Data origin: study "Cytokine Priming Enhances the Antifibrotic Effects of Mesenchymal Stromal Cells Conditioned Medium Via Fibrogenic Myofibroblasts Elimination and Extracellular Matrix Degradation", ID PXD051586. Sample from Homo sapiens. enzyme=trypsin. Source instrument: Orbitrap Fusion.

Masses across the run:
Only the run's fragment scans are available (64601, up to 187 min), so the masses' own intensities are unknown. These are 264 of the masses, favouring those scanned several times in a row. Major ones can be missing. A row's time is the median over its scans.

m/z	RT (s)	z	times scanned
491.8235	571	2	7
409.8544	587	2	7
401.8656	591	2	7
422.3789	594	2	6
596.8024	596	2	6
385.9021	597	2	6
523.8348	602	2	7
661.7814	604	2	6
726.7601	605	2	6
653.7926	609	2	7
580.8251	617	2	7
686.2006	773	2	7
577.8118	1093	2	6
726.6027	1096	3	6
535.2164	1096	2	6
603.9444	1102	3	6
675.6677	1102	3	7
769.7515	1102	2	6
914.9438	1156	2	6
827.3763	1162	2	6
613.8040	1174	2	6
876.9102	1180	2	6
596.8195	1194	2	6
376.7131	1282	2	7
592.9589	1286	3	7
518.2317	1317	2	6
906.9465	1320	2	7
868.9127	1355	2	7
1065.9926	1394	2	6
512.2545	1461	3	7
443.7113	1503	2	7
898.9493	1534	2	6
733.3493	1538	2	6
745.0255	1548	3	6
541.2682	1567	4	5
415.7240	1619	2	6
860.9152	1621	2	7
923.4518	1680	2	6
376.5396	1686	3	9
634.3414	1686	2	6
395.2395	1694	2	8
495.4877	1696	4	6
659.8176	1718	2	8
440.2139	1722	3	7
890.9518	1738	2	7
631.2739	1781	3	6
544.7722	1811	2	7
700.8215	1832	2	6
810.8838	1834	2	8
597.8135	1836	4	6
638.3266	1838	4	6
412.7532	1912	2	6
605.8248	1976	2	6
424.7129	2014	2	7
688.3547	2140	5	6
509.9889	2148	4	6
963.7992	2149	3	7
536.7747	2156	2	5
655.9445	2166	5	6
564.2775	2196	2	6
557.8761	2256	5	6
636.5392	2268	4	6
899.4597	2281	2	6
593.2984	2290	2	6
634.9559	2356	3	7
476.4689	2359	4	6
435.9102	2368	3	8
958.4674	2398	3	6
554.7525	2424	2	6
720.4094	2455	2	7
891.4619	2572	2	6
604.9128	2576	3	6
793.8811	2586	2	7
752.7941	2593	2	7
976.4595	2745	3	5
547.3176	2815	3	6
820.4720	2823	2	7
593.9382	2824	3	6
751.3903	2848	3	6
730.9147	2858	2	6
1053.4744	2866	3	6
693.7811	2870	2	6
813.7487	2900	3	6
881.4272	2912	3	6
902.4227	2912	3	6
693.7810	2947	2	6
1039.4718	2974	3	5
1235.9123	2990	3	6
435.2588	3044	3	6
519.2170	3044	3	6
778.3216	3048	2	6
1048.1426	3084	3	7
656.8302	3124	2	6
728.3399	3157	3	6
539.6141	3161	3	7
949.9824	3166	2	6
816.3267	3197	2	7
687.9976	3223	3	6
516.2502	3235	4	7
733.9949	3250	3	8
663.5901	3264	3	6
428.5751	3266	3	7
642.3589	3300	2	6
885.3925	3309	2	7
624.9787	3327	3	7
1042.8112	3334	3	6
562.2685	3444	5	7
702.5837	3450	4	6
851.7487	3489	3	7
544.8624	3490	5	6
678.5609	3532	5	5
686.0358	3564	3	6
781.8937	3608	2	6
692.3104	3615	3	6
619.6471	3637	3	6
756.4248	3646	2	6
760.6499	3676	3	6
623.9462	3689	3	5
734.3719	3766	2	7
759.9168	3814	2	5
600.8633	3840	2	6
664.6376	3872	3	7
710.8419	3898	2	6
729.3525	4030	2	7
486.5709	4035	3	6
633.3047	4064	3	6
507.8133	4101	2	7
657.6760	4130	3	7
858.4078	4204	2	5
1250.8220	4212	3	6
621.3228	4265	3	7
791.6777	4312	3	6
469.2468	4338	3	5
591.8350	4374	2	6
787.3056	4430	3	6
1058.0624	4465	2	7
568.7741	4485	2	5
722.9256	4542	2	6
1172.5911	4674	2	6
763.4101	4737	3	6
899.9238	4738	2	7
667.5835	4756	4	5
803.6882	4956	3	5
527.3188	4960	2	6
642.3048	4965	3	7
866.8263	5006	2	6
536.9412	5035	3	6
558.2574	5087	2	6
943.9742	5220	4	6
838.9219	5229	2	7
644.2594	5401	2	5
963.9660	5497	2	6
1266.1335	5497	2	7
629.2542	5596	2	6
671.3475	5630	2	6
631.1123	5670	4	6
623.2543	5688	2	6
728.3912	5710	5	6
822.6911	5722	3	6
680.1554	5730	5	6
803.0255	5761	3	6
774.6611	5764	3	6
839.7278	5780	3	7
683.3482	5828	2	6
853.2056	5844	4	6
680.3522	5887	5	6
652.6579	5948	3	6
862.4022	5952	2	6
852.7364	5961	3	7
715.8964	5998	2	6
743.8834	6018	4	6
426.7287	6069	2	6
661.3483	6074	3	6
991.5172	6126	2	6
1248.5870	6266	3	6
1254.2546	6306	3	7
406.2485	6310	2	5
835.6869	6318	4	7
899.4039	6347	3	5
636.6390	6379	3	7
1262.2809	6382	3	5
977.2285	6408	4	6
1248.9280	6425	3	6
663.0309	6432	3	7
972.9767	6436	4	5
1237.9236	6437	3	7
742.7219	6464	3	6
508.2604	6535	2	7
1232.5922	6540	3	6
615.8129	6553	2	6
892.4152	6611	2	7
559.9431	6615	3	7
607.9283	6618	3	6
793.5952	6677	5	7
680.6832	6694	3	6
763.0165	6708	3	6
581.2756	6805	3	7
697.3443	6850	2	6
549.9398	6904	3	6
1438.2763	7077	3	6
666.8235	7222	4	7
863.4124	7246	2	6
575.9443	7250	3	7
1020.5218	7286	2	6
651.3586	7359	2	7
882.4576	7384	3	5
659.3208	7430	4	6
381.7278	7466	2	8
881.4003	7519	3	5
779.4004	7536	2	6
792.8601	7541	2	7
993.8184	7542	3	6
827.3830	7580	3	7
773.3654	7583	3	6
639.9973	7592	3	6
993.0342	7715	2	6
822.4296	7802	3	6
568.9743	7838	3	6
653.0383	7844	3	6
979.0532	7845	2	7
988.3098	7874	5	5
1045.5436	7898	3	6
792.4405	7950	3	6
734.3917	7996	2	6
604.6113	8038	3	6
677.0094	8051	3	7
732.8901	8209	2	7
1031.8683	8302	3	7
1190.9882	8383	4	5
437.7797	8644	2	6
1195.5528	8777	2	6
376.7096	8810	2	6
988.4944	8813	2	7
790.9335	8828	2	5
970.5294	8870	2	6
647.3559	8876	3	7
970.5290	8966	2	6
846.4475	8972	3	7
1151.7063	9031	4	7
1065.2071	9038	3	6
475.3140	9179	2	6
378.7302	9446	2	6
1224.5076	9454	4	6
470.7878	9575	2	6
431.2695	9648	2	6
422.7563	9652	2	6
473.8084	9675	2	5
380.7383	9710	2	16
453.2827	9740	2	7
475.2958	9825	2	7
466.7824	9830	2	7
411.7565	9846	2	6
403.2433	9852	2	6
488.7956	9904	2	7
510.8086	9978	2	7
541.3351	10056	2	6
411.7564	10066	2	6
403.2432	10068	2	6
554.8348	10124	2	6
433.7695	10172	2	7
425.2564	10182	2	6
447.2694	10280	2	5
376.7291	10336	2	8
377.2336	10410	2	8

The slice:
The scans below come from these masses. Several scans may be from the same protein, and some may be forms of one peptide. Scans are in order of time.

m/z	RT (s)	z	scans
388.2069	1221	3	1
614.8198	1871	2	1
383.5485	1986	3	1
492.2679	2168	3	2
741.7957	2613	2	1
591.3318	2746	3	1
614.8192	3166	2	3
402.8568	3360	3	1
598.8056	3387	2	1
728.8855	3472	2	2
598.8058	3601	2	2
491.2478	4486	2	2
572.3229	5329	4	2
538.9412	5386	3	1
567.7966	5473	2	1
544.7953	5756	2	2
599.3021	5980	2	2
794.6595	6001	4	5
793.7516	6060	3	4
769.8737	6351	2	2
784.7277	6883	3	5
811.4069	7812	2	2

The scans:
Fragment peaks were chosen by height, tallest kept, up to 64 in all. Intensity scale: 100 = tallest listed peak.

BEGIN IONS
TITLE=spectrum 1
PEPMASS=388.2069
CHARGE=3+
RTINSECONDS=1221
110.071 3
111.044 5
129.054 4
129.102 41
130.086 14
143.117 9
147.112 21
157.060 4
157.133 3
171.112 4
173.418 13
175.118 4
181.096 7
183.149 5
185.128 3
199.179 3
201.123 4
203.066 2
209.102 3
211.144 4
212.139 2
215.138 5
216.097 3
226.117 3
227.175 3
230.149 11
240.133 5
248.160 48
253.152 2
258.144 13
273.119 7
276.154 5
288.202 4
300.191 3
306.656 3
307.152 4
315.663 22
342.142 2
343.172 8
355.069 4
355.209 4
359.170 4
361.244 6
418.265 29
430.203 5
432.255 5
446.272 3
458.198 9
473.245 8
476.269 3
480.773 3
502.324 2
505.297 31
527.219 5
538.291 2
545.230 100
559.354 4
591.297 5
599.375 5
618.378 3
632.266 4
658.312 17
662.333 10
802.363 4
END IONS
Identified fragments:
- y1+, 147.11
- y2+, 248.16
- y3+, 361.24
- y4+, 418.27
- y5+, 505.30
- y5++, 253.15
- y6+, 618.38
- y9++, 480.77
- y10++, 538.29
- b2+, 203.07
- b3+, 359.17
- b4+, 430.20
- b5+, 545.23
- b5++, 273.12
- b6+, 658.31
- b8+, 802.36
- y1-H2O+, 129.10
- y1-NH3+, 130.09
- y2-H2O+, 230.15
- y4-NH3++, 201.12
- b3-NH3+, 342.14
- b5-H2O+, 527.22
- internal GI-CO, 143.12
- internal GI, 171.11
- internal IT, 215.14
- internal LSG-H2O, 240.13
- internal LSG, 258.14
- internal DRA, 343.17
- internal DRAD, 458.20
ID: SDRADLSGITK
P(correct): 99%
Protein: Alpha-1-antiproteinase (SERPINA1, P34955, Bos taurus), a common contaminant

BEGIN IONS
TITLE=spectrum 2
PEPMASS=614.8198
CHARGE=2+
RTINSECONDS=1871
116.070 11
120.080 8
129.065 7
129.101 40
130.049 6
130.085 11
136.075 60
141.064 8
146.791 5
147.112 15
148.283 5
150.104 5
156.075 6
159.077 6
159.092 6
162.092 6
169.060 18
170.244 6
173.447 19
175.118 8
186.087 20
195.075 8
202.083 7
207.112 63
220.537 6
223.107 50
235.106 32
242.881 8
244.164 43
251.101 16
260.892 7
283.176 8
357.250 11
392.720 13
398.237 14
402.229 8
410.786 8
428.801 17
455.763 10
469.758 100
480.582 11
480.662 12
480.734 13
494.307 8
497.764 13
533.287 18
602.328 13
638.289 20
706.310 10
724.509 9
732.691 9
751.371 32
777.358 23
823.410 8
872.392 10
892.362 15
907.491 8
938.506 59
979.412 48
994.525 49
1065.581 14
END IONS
Identified fragments:
- y1+, 147.11
- y2+, 244.16
- y3+, 357.25
- y4+, 494.31
- y8+, 907.49
- y9+, 994.53
- y9++, 497.76
- y10+, 1065.58
- y10++, 533.29
- b2+, 235.11
- b8+, 872.39
- y1-H2O+, 129.10
- y1-NH3+, 130.09
- a2+, 207.11
- imm Y, 136.08
ID: YASS(fo)ANLHLPK
P(correct): 80%
Could also be: YAS(fo)SANLHLPK (5%); something unlisted (15%)
Protein: Alpha-1-antiproteinase (SERPINA1, P34955, Bos taurus), a common contaminant

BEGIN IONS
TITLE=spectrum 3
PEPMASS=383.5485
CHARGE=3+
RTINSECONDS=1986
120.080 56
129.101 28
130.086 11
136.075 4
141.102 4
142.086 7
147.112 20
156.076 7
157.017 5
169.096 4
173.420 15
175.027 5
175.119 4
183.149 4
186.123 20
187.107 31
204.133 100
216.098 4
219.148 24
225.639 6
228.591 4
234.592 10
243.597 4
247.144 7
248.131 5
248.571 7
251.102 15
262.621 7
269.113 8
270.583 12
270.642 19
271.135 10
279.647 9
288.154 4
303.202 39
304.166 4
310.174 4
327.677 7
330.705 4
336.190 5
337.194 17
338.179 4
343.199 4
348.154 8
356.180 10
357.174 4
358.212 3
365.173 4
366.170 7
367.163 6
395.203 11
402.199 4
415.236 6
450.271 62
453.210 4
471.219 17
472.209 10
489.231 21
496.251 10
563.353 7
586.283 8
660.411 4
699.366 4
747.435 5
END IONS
Identified fragments:
- y1+, 147.11
- y2+, 204.13
- y3+, 303.20
- y4+, 450.27
- y4++, 225.64
- y5+, 563.35
- y6+, 660.41
- y6++, 330.71
- y7+, 747.44
- b2+, 216.10
- b3+, 402.20
- b4+, 489.23
- b5+, 586.28
- b6+, 699.37
- y1-H2O+, 129.10
- y1-NH3+, 130.09
- y2-H2O+, 186.12
- y2-NH3+, 187.11
- b4-H2O+, 471.22
- b4-NH3+, 472.21
- internal FV-CO, 219.15
- internal FV, 247.14
- internal TK(cm), 288.15
- internal FVG, 304.17
- internal PLF, 358.21
- imm F, 120.08
ID: NTK(cm)SPLFVGK
P(correct): 75%
Could also be: something unlisted (25%)
Protein: Alpha-1-antiproteinase (SERPINA1, P34955, Bos taurus), a common contaminant, if the peptide is right

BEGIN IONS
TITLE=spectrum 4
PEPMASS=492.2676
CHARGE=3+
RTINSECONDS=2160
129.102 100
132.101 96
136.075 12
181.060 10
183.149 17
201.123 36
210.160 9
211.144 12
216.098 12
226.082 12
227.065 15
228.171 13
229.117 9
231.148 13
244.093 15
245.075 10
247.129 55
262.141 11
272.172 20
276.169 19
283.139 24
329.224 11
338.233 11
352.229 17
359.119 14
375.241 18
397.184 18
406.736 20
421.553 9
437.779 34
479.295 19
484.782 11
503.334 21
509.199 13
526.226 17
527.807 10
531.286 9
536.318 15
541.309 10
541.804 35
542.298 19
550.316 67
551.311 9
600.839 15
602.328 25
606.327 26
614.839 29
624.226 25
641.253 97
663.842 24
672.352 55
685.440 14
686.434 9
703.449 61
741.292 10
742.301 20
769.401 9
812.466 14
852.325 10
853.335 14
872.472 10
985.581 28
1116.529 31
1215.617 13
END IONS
Identified fragments: none made
ID: no peptide assigned

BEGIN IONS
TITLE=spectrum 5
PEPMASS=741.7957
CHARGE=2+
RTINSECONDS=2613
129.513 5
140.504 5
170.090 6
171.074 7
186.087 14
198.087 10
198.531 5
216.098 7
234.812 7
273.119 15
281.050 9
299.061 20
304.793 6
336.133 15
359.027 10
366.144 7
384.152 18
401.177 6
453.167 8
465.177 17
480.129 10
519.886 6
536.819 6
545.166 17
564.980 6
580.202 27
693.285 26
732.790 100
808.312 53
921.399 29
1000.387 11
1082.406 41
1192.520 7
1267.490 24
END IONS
Identified fragments:
- y2+, 336.13
- y3+, 465.18
- y4+, 580.20
- y5+, 693.29
- y6+, 808.31
- y7+, 921.40
- y8+, 1082.41
- y10+, 1267.49
- b2+, 216.10
- b3+, 273.12
- b4+, 401.18
- b2-H2O+, 198.09
- b4-NH3+, 384.15
- b5-NH3+, 545.17
- precursor-H2O++, 732.79
- internal GQ, 186.09
ID: QSGQC(cm)LDIDEC(cm)R
P(correct): 99%
Protein: Fibulin-5 (FBLN5, Q9UBX5)

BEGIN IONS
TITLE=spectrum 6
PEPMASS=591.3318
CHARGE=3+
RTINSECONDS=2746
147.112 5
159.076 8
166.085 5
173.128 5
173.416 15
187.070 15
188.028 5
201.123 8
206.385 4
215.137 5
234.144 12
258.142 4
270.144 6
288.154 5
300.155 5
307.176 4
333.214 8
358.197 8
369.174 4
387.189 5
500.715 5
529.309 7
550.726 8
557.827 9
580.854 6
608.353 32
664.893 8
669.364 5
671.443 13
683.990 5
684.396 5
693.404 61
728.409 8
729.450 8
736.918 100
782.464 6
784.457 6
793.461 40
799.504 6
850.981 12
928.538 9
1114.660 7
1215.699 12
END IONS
Identified fragments:
- y1+, 147.11
- y2+, 234.14
- y3+, 333.21
- y6+, 671.44
- y7+, 799.50
- y8+, 928.54
- y9+, 1114.66
- y9++, 557.83
- y10+, 1215.70
- y10++, 608.35
- y11++, 664.89
- y12++, 693.40
- y13++, 736.92
- y14++, 793.46
- y14+++, 529.31
- y15++, 850.98
- b2+, 187.07
- b3+, 300.16
- b4+, 387.19
- y7-NH3+, 782.46
- y12-H2O++, 684.40
- y13-NH3++, 728.41
- y14-H2O++, 784.46
- b4-H2O+, 369.17
- a2+, 159.08
- internal LS-CO, 173.13
- internal LS, 201.12
- internal IT, 215.14
- internal LSG, 258.14
- internal TK(cm)-H2O, 270.14
- internal TK(cm), 288.15
ID: ADLSGITK(cm)EQPLKVSK
P(correct): 75%
Could also be: something unlisted (25%)
Protein: Alpha-1-antiproteinase (SERPINA1, P34955, Bos taurus), a common contaminant, if the peptide is right

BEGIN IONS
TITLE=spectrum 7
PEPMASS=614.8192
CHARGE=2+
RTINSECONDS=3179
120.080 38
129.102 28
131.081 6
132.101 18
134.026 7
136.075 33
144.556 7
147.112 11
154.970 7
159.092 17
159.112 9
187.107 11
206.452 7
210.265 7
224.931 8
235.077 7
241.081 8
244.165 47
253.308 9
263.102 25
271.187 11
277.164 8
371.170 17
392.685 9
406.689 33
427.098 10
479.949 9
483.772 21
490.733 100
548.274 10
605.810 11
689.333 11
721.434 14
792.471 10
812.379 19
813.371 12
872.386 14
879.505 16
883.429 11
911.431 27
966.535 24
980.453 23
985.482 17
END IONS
Identified fragments:
- y1+, 147.11
- y2+, 244.17
- y6+, 721.43
- y7+, 792.47
- y8+, 879.51
- y9+, 966.54
- y9++, 483.77
- b2+, 263.10
- b8+, 872.39
- y1-H2O+, 129.10
- precursor-H2O++, 605.81
- imm Y, 136.08
ID: (fo)-YASSANLHLPK
P(correct): 75%
Could also be: something unlisted (25%)
Protein: Alpha-1-antiproteinase (SERPINA1, P34955, Bos taurus), a common contaminant, if the peptide is right

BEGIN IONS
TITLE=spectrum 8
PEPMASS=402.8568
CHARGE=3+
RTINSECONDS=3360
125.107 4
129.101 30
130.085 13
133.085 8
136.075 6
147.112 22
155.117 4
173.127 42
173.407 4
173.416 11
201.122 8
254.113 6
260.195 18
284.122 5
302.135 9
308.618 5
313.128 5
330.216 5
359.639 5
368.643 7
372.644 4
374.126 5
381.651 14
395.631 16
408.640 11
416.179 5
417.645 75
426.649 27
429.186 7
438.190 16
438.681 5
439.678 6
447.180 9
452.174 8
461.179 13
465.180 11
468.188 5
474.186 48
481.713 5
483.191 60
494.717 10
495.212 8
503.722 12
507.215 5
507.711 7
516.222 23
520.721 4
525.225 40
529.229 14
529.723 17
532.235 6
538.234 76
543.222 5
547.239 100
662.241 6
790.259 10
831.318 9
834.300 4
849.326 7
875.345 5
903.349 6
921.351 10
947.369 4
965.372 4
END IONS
Identified fragments:
- y1+, 147.11
- y2+, 260.20
- y7++, 447.18
- y8++, 503.72
- y9++, 547.24
- b2+, 201.12
- b8+, 947.37
- y1-H2O+, 129.10
- y1-NH3+, 130.09
- y7-H2O+, 875.35
- y8-H2O++, 494.72
- y8-NH3++, 495.21
- y9-H2O++, 538.23
- a2+, 173.13
- imm Y, 136.08
ID: LSISETYDLK with a calcium ion in place of two protons (+37.947 Da); the site is not settled
P(correct): 90%
Protein: Alpha-1-antiproteinase (SERPINA1, P34955, Bos taurus), a common contaminant

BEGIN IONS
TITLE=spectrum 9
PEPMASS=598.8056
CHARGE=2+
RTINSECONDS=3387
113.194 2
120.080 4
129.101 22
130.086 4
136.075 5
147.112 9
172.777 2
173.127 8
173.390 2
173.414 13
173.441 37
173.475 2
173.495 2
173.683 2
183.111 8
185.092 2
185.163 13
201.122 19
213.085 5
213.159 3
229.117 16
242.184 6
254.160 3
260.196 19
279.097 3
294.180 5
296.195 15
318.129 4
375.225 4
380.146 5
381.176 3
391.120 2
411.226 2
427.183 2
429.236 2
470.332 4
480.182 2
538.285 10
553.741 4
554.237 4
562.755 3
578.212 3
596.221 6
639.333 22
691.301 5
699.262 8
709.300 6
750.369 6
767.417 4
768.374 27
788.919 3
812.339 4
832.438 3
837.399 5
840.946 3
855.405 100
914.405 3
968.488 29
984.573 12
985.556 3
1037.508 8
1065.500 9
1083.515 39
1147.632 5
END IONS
Identified fragments:
- y1+, 147.11
- y2+, 260.20
- y3+, 375.23
- y4+, 538.29
- y5+, 639.33
- y6+, 768.37
- y7+, 855.41
- y8+, 968.49
- y9+, 1083.52
- b2+, 229.12
- b4+, 429.24
- y1-H2O+, 129.10
- y1-NH3+, 130.09
- y2-H2O+, 242.18
- y6-H2O+, 750.37
- y7-H2O+, 837.40
- y9-H2O+, 1065.50
- b4-H2O+, 411.23
- a2+, 201.12
- internal YD, 279.10
- internal SET, 318.13
- internal TYD, 380.15
- imm Y, 136.08
ID: LS(fo)ISETYDLK
P(correct): 85%
Could also be: something unlisted (15%)
Protein: Alpha-1-antiproteinase (SERPINA1, P34955, Bos taurus), a common contaminant

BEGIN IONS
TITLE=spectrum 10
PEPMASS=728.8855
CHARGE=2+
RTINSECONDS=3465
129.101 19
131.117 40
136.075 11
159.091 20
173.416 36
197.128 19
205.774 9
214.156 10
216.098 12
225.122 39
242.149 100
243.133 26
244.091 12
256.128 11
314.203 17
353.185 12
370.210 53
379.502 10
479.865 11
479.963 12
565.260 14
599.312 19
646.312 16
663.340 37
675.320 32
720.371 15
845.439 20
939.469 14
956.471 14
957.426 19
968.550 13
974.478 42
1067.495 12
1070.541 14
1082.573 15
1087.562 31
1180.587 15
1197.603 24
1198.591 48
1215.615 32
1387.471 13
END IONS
Identified fragments:
- y7+, 845.44
- y8+, 974.48
- y9+, 1087.56
- y10+, 1215.62
- b2+, 242.15
- b3+, 370.21
- b8+, 968.55
- b9+, 1082.57
- b11++, 663.34
- y2-H2O+, 243.13
- y8-H2O+, 956.47
- y9-NH3+, 1070.54
- y10-H2O+, 1197.60
- y10-NH3+, 1198.59
- y10-H2O++, 599.31
- b2-NH3+, 225.12
- b3-NH3+, 353.19
- a2+, 214.16
- precursor-NH3++, 720.37
- internal NE-CO, 216.10
- internal NE, 244.09
ID: LQQLEDKLNNEL
P(correct): 99%
Protein: Alpha-1-antiproteinase (SERPINA1, P34955, Bos taurus), a common contaminant

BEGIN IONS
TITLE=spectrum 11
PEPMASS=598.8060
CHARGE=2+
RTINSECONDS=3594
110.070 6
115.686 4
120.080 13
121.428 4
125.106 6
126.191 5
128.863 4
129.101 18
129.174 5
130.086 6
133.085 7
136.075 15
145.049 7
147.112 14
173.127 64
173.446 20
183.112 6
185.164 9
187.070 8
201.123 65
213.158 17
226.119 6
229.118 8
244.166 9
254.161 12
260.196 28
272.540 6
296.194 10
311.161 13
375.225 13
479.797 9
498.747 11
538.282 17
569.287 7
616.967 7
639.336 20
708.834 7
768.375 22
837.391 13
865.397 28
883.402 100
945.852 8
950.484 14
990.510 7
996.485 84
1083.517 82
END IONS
The same precursor as scan 9, but 3 min later. A modification may sit on another residue here, which would move the fragments between the two sites. The peaks in common include scan 9's y1+, y2+, y3+, y4+, y5+, y6+ and y9+.
Identified fragments:
- y1+, 147.11
- y2+, 260.20
- y3+, 375.23
- y4+, 538.28
- y5+, 639.34
- y6+, 768.38
- y7+, 883.40
- y8+, 996.49
- y8++, 498.75
- y9+, 1083.52
- b2+, 201.12
- y1-H2O+, 129.10
- y1-NH3+, 130.09
- y5-H2O++, 311.16
- y7-H2O+, 865.40
- b2-H2O+, 183.11
- b3-H2O+, 296.19
- a2+, 173.13
- internal IS(fo), 229.12
- imm Y, 136.08
ID: LSIS(fo)ETYDLK
P(correct): 90%
Protein: Alpha-1-antiproteinase (SERPINA1, P34955, Bos taurus), a common contaminant

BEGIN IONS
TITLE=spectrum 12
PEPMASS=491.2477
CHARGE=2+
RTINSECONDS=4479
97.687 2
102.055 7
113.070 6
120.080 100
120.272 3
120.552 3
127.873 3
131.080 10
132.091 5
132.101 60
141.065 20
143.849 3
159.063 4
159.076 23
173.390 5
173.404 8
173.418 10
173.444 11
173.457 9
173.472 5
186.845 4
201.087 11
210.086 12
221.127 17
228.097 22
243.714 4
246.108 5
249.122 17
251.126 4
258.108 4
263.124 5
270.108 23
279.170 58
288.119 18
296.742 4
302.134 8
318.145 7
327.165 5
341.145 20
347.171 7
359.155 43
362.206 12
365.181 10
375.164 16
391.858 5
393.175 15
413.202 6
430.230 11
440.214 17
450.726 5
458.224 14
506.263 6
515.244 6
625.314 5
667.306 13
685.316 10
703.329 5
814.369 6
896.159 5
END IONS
Identified fragments:
- y1+, 132.10
- y2+, 279.17
- b2+, 159.08
- b3+, 288.12
- b4+, 359.16
- b5+, 458.22
- b6+, 515.24
- b8+, 703.33
- y3-H2O+, 362.21
- y5-H2O+, 506.26
- b2-H2O+, 141.07
- b3-H2O+, 270.11
- b4-H2O+, 341.15
- b5-H2O+, 440.21
- b8-H2O+, 685.32
- a2+, 131.08
- a5+, 430.23
- internal EA, 201.09
- internal TF-CO, 221.13
- internal GST-H2O, 228.10
- internal GST, 246.11
- internal TF, 249.12
- internal TEA, 302.13
- internal GSTF, 393.18
- imm E, 102.06
- imm F, 120.08
ID: GTEAVGSTFL
P(correct): 99%
Protein: Alpha-1-antiproteinase (SERPINA1, P34955, Bos taurus), a common contaminant

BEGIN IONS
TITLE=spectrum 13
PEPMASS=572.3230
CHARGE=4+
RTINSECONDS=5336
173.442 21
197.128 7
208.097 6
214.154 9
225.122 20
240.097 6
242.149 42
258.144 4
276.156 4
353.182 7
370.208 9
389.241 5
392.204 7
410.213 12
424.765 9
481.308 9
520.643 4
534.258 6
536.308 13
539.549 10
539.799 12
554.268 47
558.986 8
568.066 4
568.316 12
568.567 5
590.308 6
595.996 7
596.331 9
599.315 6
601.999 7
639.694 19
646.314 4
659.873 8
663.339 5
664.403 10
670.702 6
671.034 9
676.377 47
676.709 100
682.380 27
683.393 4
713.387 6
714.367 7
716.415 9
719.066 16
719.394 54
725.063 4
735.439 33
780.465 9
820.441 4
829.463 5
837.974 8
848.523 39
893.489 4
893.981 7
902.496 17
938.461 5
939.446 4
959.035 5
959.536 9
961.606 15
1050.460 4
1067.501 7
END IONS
Compared with scan 10, this peptide measures about 829.51 Da heavier. Shared peaks include scan 10's b2+, b3+ and b11++.
Identified fragments:
- y2+, 276.16
- y3+, 389.24
- y4+, 536.31
- y5+, 664.40
- y6+, 735.44
- y7+, 848.52
- y7++, 424.77
- y8+, 961.61
- y8++, 481.31
- y11++, 659.87
- y12++, 716.42
- y13++, 780.47
- y13+++, 520.64
- y14++, 837.97
- y14+++, 558.99
- y15++, 902.50
- y15+++, 602.00
- y16++, 959.04
- y16+++, 639.69
- y17+++, 682.38
- y18+++, 725.06
- b2+, 242.15
- b3+, 370.21
- b11++, 663.34
- y2-H2O+, 258.14
- y14-NH3++, 829.46
- y15-H2O++, 893.49
- y15-NH3++, 893.98
- b2-NH3+, 225.12
- b3-NH3+, 353.18
- b10-NH3++, 590.31
- a2+, 214.15
- precursor-NH3++++, 568.07
- y16++ iso1, 959.54
ID: LQQLEDKLNNELLAKFLEK
P(correct): 99%
Protein: Alpha-1-antiproteinase (SERPINA1, P34955, Bos taurus), a common contaminant

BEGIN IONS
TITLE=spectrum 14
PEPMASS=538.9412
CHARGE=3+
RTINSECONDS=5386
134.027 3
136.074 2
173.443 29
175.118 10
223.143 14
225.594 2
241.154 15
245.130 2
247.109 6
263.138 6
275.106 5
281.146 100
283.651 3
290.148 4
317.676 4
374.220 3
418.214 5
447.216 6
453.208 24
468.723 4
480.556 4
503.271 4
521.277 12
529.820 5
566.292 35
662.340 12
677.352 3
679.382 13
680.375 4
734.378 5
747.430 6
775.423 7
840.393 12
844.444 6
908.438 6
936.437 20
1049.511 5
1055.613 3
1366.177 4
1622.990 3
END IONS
Identified fragments:
- y1+, 175.12
- y2+, 290.15
- y3+, 453.21
- y4+, 566.29
- y4++, 283.65
- y5+, 679.38
- y6+, 840.39
- y10++, 677.35
- y11++, 734.38
- b3+, 418.21
- b5+, 662.34
- b6+, 775.42
- b7+, 936.44
- b7++, 468.72
- b8+, 1049.51
- a6+, 747.43
- a7+, 908.44
- imm Y, 136.07
ID: FNRPFLC(cm)ILYDR
P(correct): 99%
Protein: Alpha-1-antiproteinase (SERPINA1, P34955, Bos taurus), a common contaminant

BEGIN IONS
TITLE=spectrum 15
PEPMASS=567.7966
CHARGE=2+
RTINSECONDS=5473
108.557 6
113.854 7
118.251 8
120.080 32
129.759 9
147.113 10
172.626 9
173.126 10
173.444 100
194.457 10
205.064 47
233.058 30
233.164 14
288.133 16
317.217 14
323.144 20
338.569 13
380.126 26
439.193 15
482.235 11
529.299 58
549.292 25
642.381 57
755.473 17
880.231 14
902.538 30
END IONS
Identified fragments:
- y1+, 147.11
- y3+, 317.22
- y5+, 529.30
- y6+, 642.38
- y7+, 755.47
- y8+, 902.54
- b2+, 233.06
- b3+, 380.13
- a2+, 205.06
- imm F, 120.08
ID: AC(cm)FILPDLGK
P(correct): 99%
Protein: Alpha-1-antiproteinase (SERPINA1, P34955, Bos taurus), a common contaminant

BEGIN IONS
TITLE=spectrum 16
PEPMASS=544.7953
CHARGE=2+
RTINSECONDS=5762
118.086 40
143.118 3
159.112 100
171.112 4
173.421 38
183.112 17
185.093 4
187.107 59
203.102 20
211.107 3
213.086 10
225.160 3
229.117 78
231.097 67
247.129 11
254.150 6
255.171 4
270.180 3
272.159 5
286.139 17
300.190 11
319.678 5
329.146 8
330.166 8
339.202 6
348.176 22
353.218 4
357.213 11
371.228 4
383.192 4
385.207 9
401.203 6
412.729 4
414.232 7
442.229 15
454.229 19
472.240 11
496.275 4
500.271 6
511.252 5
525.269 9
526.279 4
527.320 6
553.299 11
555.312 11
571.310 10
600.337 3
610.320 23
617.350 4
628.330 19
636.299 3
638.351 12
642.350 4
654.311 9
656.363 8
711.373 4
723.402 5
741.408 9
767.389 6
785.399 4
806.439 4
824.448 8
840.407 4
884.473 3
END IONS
Identified fragments:
- y1+, 118.09
- y2+, 247.13
- y3+, 348.18
- y6+, 617.35
- b2+, 187.11
- b3+, 300.19
- b4+, 357.21
- b5+, 472.24
- b6+, 571.31
- b7+, 628.33
- b8+, 741.41
- y2-H2O+, 229.12
- y3-H2O+, 330.17
- y5-H2O+, 500.27
- y9-H2O+, 884.47
- b4-H2O+, 339.20
- b5-H2O+, 454.23
- b6-H2O+, 553.30
- b7-H2O+, 610.32
- b8-H2O+, 723.40
- b9-H2O+, 824.45
- a2+, 159.11
- a7+, 600.34
- internal LG-CO, 143.12
- internal LG, 171.11
- internal TE-CO, 203.10
- internal TE-H2O, 213.09
- internal TE, 231.10
- internal GIT-H2O, 254.15
- internal VLG, 270.18
- internal GIT, 272.16
- internal LGD, 286.14
- internal GDVG, 329.15
- internal VGIT, 371.23
- internal VLGD, 385.21
- internal GITE, 401.20
ID: SVLGDVGITEV
P(correct): 99%
Protein: Alpha-1-antiproteinase (SERPINA1, P34955, Bos taurus), a common contaminant

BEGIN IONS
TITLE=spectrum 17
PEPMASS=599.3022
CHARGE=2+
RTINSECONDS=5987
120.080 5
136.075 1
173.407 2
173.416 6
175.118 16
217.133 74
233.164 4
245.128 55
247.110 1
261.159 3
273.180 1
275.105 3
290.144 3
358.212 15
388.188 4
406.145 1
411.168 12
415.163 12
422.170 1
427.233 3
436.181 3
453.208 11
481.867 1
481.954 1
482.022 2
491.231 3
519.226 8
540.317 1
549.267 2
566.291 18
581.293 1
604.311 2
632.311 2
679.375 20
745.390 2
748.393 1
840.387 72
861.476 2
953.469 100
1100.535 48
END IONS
Relative to scan 14, this peptide measures about 417.21 Da lighter. Recurring here: scan 14's y1+, y2+, y3+, y4+, y5+ and y6+. Shifted by that mass: scan 14's b5+ to 245.13 (b2+ here), b6+ to 358.21 (b3+ here), b7+ to 519.23 (b4+ here), b8+ to 632.31 (b5+ here).
Identified fragments:
- y1+, 175.12
- y2+, 290.14
- y3+, 453.21
- y4+, 566.29
- y5+, 679.38
- y6+, 840.39
- y7+, 953.47
- y8+, 1100.54
- b2+, 245.13
- b3+, 358.21
- b4+, 519.23
- b5+, 632.31
- b6+, 745.39
- y3-NH3+, 436.18
- y4-NH3+, 549.27
- a2+, 217.13
- a4+, 491.23
- a5+, 604.31
- internal FL-CO, 233.16
- internal LC(cm)-CO, 247.11
- internal FL, 261.16
- internal LC(cm), 275.11
- internal LC(cm)I, 388.19
- internal FLC(cm), 422.17
- imm F, 120.08
- imm Y, 136.08
ID: PFLC(cm)ILYDR
P(correct): 99%
Protein: Alpha-1-antiproteinase (SERPINA1, P34955, Bos taurus), a common contaminant

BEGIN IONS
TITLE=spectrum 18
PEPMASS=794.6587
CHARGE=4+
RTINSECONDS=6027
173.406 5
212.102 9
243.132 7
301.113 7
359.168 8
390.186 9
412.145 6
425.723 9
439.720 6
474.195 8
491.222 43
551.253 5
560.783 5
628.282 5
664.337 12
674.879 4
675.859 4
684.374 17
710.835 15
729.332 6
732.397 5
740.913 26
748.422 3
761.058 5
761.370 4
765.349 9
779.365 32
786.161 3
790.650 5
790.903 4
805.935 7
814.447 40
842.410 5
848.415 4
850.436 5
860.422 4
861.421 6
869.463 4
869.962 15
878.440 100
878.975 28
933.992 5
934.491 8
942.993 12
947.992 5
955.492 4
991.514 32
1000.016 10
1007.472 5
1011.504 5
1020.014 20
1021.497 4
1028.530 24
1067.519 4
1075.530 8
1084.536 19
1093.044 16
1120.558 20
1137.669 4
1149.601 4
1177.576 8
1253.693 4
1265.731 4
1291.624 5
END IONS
Identified fragments: none made
ID: not identified

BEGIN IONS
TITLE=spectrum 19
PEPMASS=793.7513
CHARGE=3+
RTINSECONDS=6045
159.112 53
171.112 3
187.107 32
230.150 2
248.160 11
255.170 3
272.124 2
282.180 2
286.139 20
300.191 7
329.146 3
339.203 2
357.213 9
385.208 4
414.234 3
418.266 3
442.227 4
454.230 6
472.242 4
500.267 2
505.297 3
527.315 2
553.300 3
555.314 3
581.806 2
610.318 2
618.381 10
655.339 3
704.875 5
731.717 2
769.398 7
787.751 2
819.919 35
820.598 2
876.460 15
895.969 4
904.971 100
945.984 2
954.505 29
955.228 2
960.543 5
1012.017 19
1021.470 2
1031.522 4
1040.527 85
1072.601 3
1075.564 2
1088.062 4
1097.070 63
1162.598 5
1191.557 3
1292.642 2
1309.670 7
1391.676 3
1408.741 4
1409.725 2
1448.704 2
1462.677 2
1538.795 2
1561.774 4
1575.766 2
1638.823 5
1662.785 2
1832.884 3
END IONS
Against scan 1, the neutral mass is about 1216.63 Da heavier. The peaks in common include scan 1's y2+, y4+, y5+ and y6+.
Identified fragments:
- y2+, 248.16
- y4+, 418.27
- y5+, 505.30
- y6+, 618.38
- y9+, 960.54
- y10+, 1075.56
- y11+, 1162.60
- y11++, 581.81
- y12+, 1309.67
- y12++, 655.34
- y13+, 1408.74
- y13++, 704.88
- y14++, 769.40
- y15+, 1638.82
- y15++, 819.92
- y16++, 876.46
- y17++, 904.97
- y18++, 954.51
- y19++, 1012.02
- y20++, 1040.53
- y21++, 1097.07
- y21+++, 731.72
- b2+, 187.11
- b3+, 300.19
- b4+, 357.21
- b5+, 472.24
- y2-H2O+, 230.15
- y12-NH3+, 1292.64
- y17-H2O++, 895.97
- y18-NH3++, 945.98
- y20-H2O++, 1031.52
- y21-H2O++, 1088.06
- b3-H2O+, 282.18
- b4-H2O+, 339.20
- b5-H2O+, 454.23
- b6-H2O+, 553.30
- b7-H2O+, 610.32
- a2+, 159.11
- precursor-H2O+++, 787.75
- internal LG, 171.11
- internal GDV, 272.12
- internal LGD, 286.14
- internal GDVG, 329.15
- internal VLGD, 385.21
ID: SVLGDVGITEVFSDRADLSGITK
P(correct): 99%
Protein: Alpha-1-antiproteinase (SERPINA1, P34955, Bos taurus), a common contaminant

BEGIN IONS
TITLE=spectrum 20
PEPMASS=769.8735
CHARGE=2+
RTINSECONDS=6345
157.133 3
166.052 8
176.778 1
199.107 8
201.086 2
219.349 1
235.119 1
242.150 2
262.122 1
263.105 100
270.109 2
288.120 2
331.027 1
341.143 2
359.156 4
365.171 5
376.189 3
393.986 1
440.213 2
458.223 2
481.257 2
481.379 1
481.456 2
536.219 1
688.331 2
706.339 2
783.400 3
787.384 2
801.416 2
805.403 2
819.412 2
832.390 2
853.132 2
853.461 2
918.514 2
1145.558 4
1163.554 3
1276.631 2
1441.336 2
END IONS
Relative to scan 12, the neutral mass is about 557.25 Da heavier. Recurring here: scan 12's b3+, b4+ and b5+.
Identified fragments:
- y1+, 166.05
- y2+, 263.11
- y3+, 376.19
- b3+, 288.12
- b4+, 359.16
- b5+, 458.22
- b12+, 1163.55
- b13+, 1276.63
- y2-CH4SO+, 199.11
- b3-H2O+, 270.11
- b4-H2O+, 341.14
- b5-H2O+, 440.21
- internal EA, 201.09
ID: GTEAVGSTFLEAIPM(ox)
P(correct): 85%
Could also be: something unlisted (15%)
Protein: Alpha-1-antiproteinase (SERPINA1, P34955, Bos taurus), a common contaminant

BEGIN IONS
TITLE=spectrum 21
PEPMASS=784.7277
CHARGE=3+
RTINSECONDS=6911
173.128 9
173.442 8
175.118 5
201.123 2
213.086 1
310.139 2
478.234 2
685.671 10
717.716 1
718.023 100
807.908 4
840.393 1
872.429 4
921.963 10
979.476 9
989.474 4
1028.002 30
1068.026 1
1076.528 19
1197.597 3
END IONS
Identified fragments:
- y1+, 175.12
- y6+, 840.39
- y9+, 1197.60
- y12++, 807.91
- y13++, 872.43
- y14++, 921.96
- y15++, 979.48
- y16++, 1028.00
- y16+++, 685.67
- y17++, 1076.53
- y17+++, 718.02
- b2+, 201.12
- a2+, 173.13
- internal PD, 213.09
- internal PPD, 310.14
ID: SLPPDVEFNRPFLC(cm)ILYDR
P(correct): 99%
Protein: Alpha-1-antiproteinase (SERPINA1, P34955, Bos taurus), a common contaminant

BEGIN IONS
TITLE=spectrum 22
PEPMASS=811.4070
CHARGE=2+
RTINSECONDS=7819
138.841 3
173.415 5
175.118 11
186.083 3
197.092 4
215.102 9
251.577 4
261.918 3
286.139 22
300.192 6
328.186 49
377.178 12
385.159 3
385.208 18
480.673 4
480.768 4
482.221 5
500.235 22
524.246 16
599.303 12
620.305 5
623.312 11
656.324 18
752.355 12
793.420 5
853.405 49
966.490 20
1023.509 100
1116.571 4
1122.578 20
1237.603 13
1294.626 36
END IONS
Identified fragments:
- y1+, 175.12
- y3+, 377.18
- y4+, 524.25
- y5+, 623.31
- y6+, 752.36
- y7+, 853.41
- y8+, 966.49
- y9+, 1023.51
- y10+, 1122.58
- y11+, 1237.60
- y12+, 1294.63
- b2+, 215.10
- b3+, 328.19
- b4+, 385.21
- b5+, 500.24
- b6+, 599.30
- b7+, 656.32
- b2-H2O+, 197.09
- b5-H2O+, 482.22
- a3+, 300.19
- internal LGD, 286.14
ID: (fo)-SVLGDVGITEVFSDR
P(correct): 85%
Could also be: S(fo)VLGDVGITEVFSDR (5%)
Protein: Alpha-1-antiproteinase (SERPINA1, P34955, Bos taurus), a common contaminant

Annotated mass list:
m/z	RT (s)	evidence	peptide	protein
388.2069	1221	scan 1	SDRADLSGITK	SERPINA1 of Bos taurus, a contaminant
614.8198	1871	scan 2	YASS(fo)ANLHLPK (site uncertain)	SERPINA1 of Bos taurus, a contaminant
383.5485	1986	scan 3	NTK(cm)SPLFVGK (uncertain)	SERPINA1 of Bos taurus, a contaminant, if the peptide is right
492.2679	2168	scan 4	no label	-
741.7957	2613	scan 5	QSGQC(cm)LDIDEC(cm)R	FBLN5
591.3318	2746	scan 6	ADLSGITK(cm)EQPLKVSK (uncertain)	SERPINA1 of Bos taurus, a contaminant, if the peptide is right
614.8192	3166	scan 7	(fo)-YASSANLHLPK (uncertain)	SERPINA1 of Bos taurus, a contaminant, if the peptide is right
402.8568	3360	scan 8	LSISETYDLK with a calcium ion in place of two protons (+37.947 Da) (unlocalised)	SERPINA1 of Bos taurus, a contaminant
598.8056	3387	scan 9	LS(fo)ISETYDLK	SERPINA1 of Bos taurus, a contaminant
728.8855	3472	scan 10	LQQLEDKLNNEL	SERPINA1 of Bos taurus, a contaminant
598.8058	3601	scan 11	LSIS(fo)ETYDLK	SERPINA1 of Bos taurus, a contaminant
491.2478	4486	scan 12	GTEAVGSTFL	SERPINA1 of Bos taurus, a contaminant
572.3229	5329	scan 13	LQQLEDKLNNELLAKFLEK	SERPINA1 of Bos taurus, a contaminant
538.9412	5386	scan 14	FNRPFLC(cm)ILYDR	SERPINA1 of Bos taurus, a contaminant
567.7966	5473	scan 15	AC(cm)FILPDLGK	SERPINA1 of Bos taurus, a contaminant
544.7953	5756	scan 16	SVLGDVGITEV	SERPINA1 of Bos taurus, a contaminant
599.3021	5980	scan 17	PFLC(cm)ILYDR	SERPINA1 of Bos taurus, a contaminant
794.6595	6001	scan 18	no label	-
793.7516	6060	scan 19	SVLGDVGITEVFSDRADLSGITK	SERPINA1 of Bos taurus, a contaminant
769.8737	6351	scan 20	GTEAVGSTFLEAIPM(ox)	SERPINA1 of Bos taurus, a contaminant
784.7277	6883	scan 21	SLPPDVEFNRPFLC(cm)ILYDR	SERPINA1 of Bos taurus, a contaminant
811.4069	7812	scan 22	(fo)-SVLGDVGITEVFSDR (site uncertain)	SERPINA1 of Bos taurus, a contaminant

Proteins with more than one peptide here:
- Scans 1, 2, 8, 9, 10, 11, 12, 13, 14, 15, 16, 17, 19, 20, 21 and 22: 14 peptides of Alpha-1-antiproteinase (SERPINA1, P34955, Bos taurus), a common contaminant. These scans cover residues 272-300, 302-345 and 366-399 of its 416 residues. Scans 3, 6 and 7 may belong here too.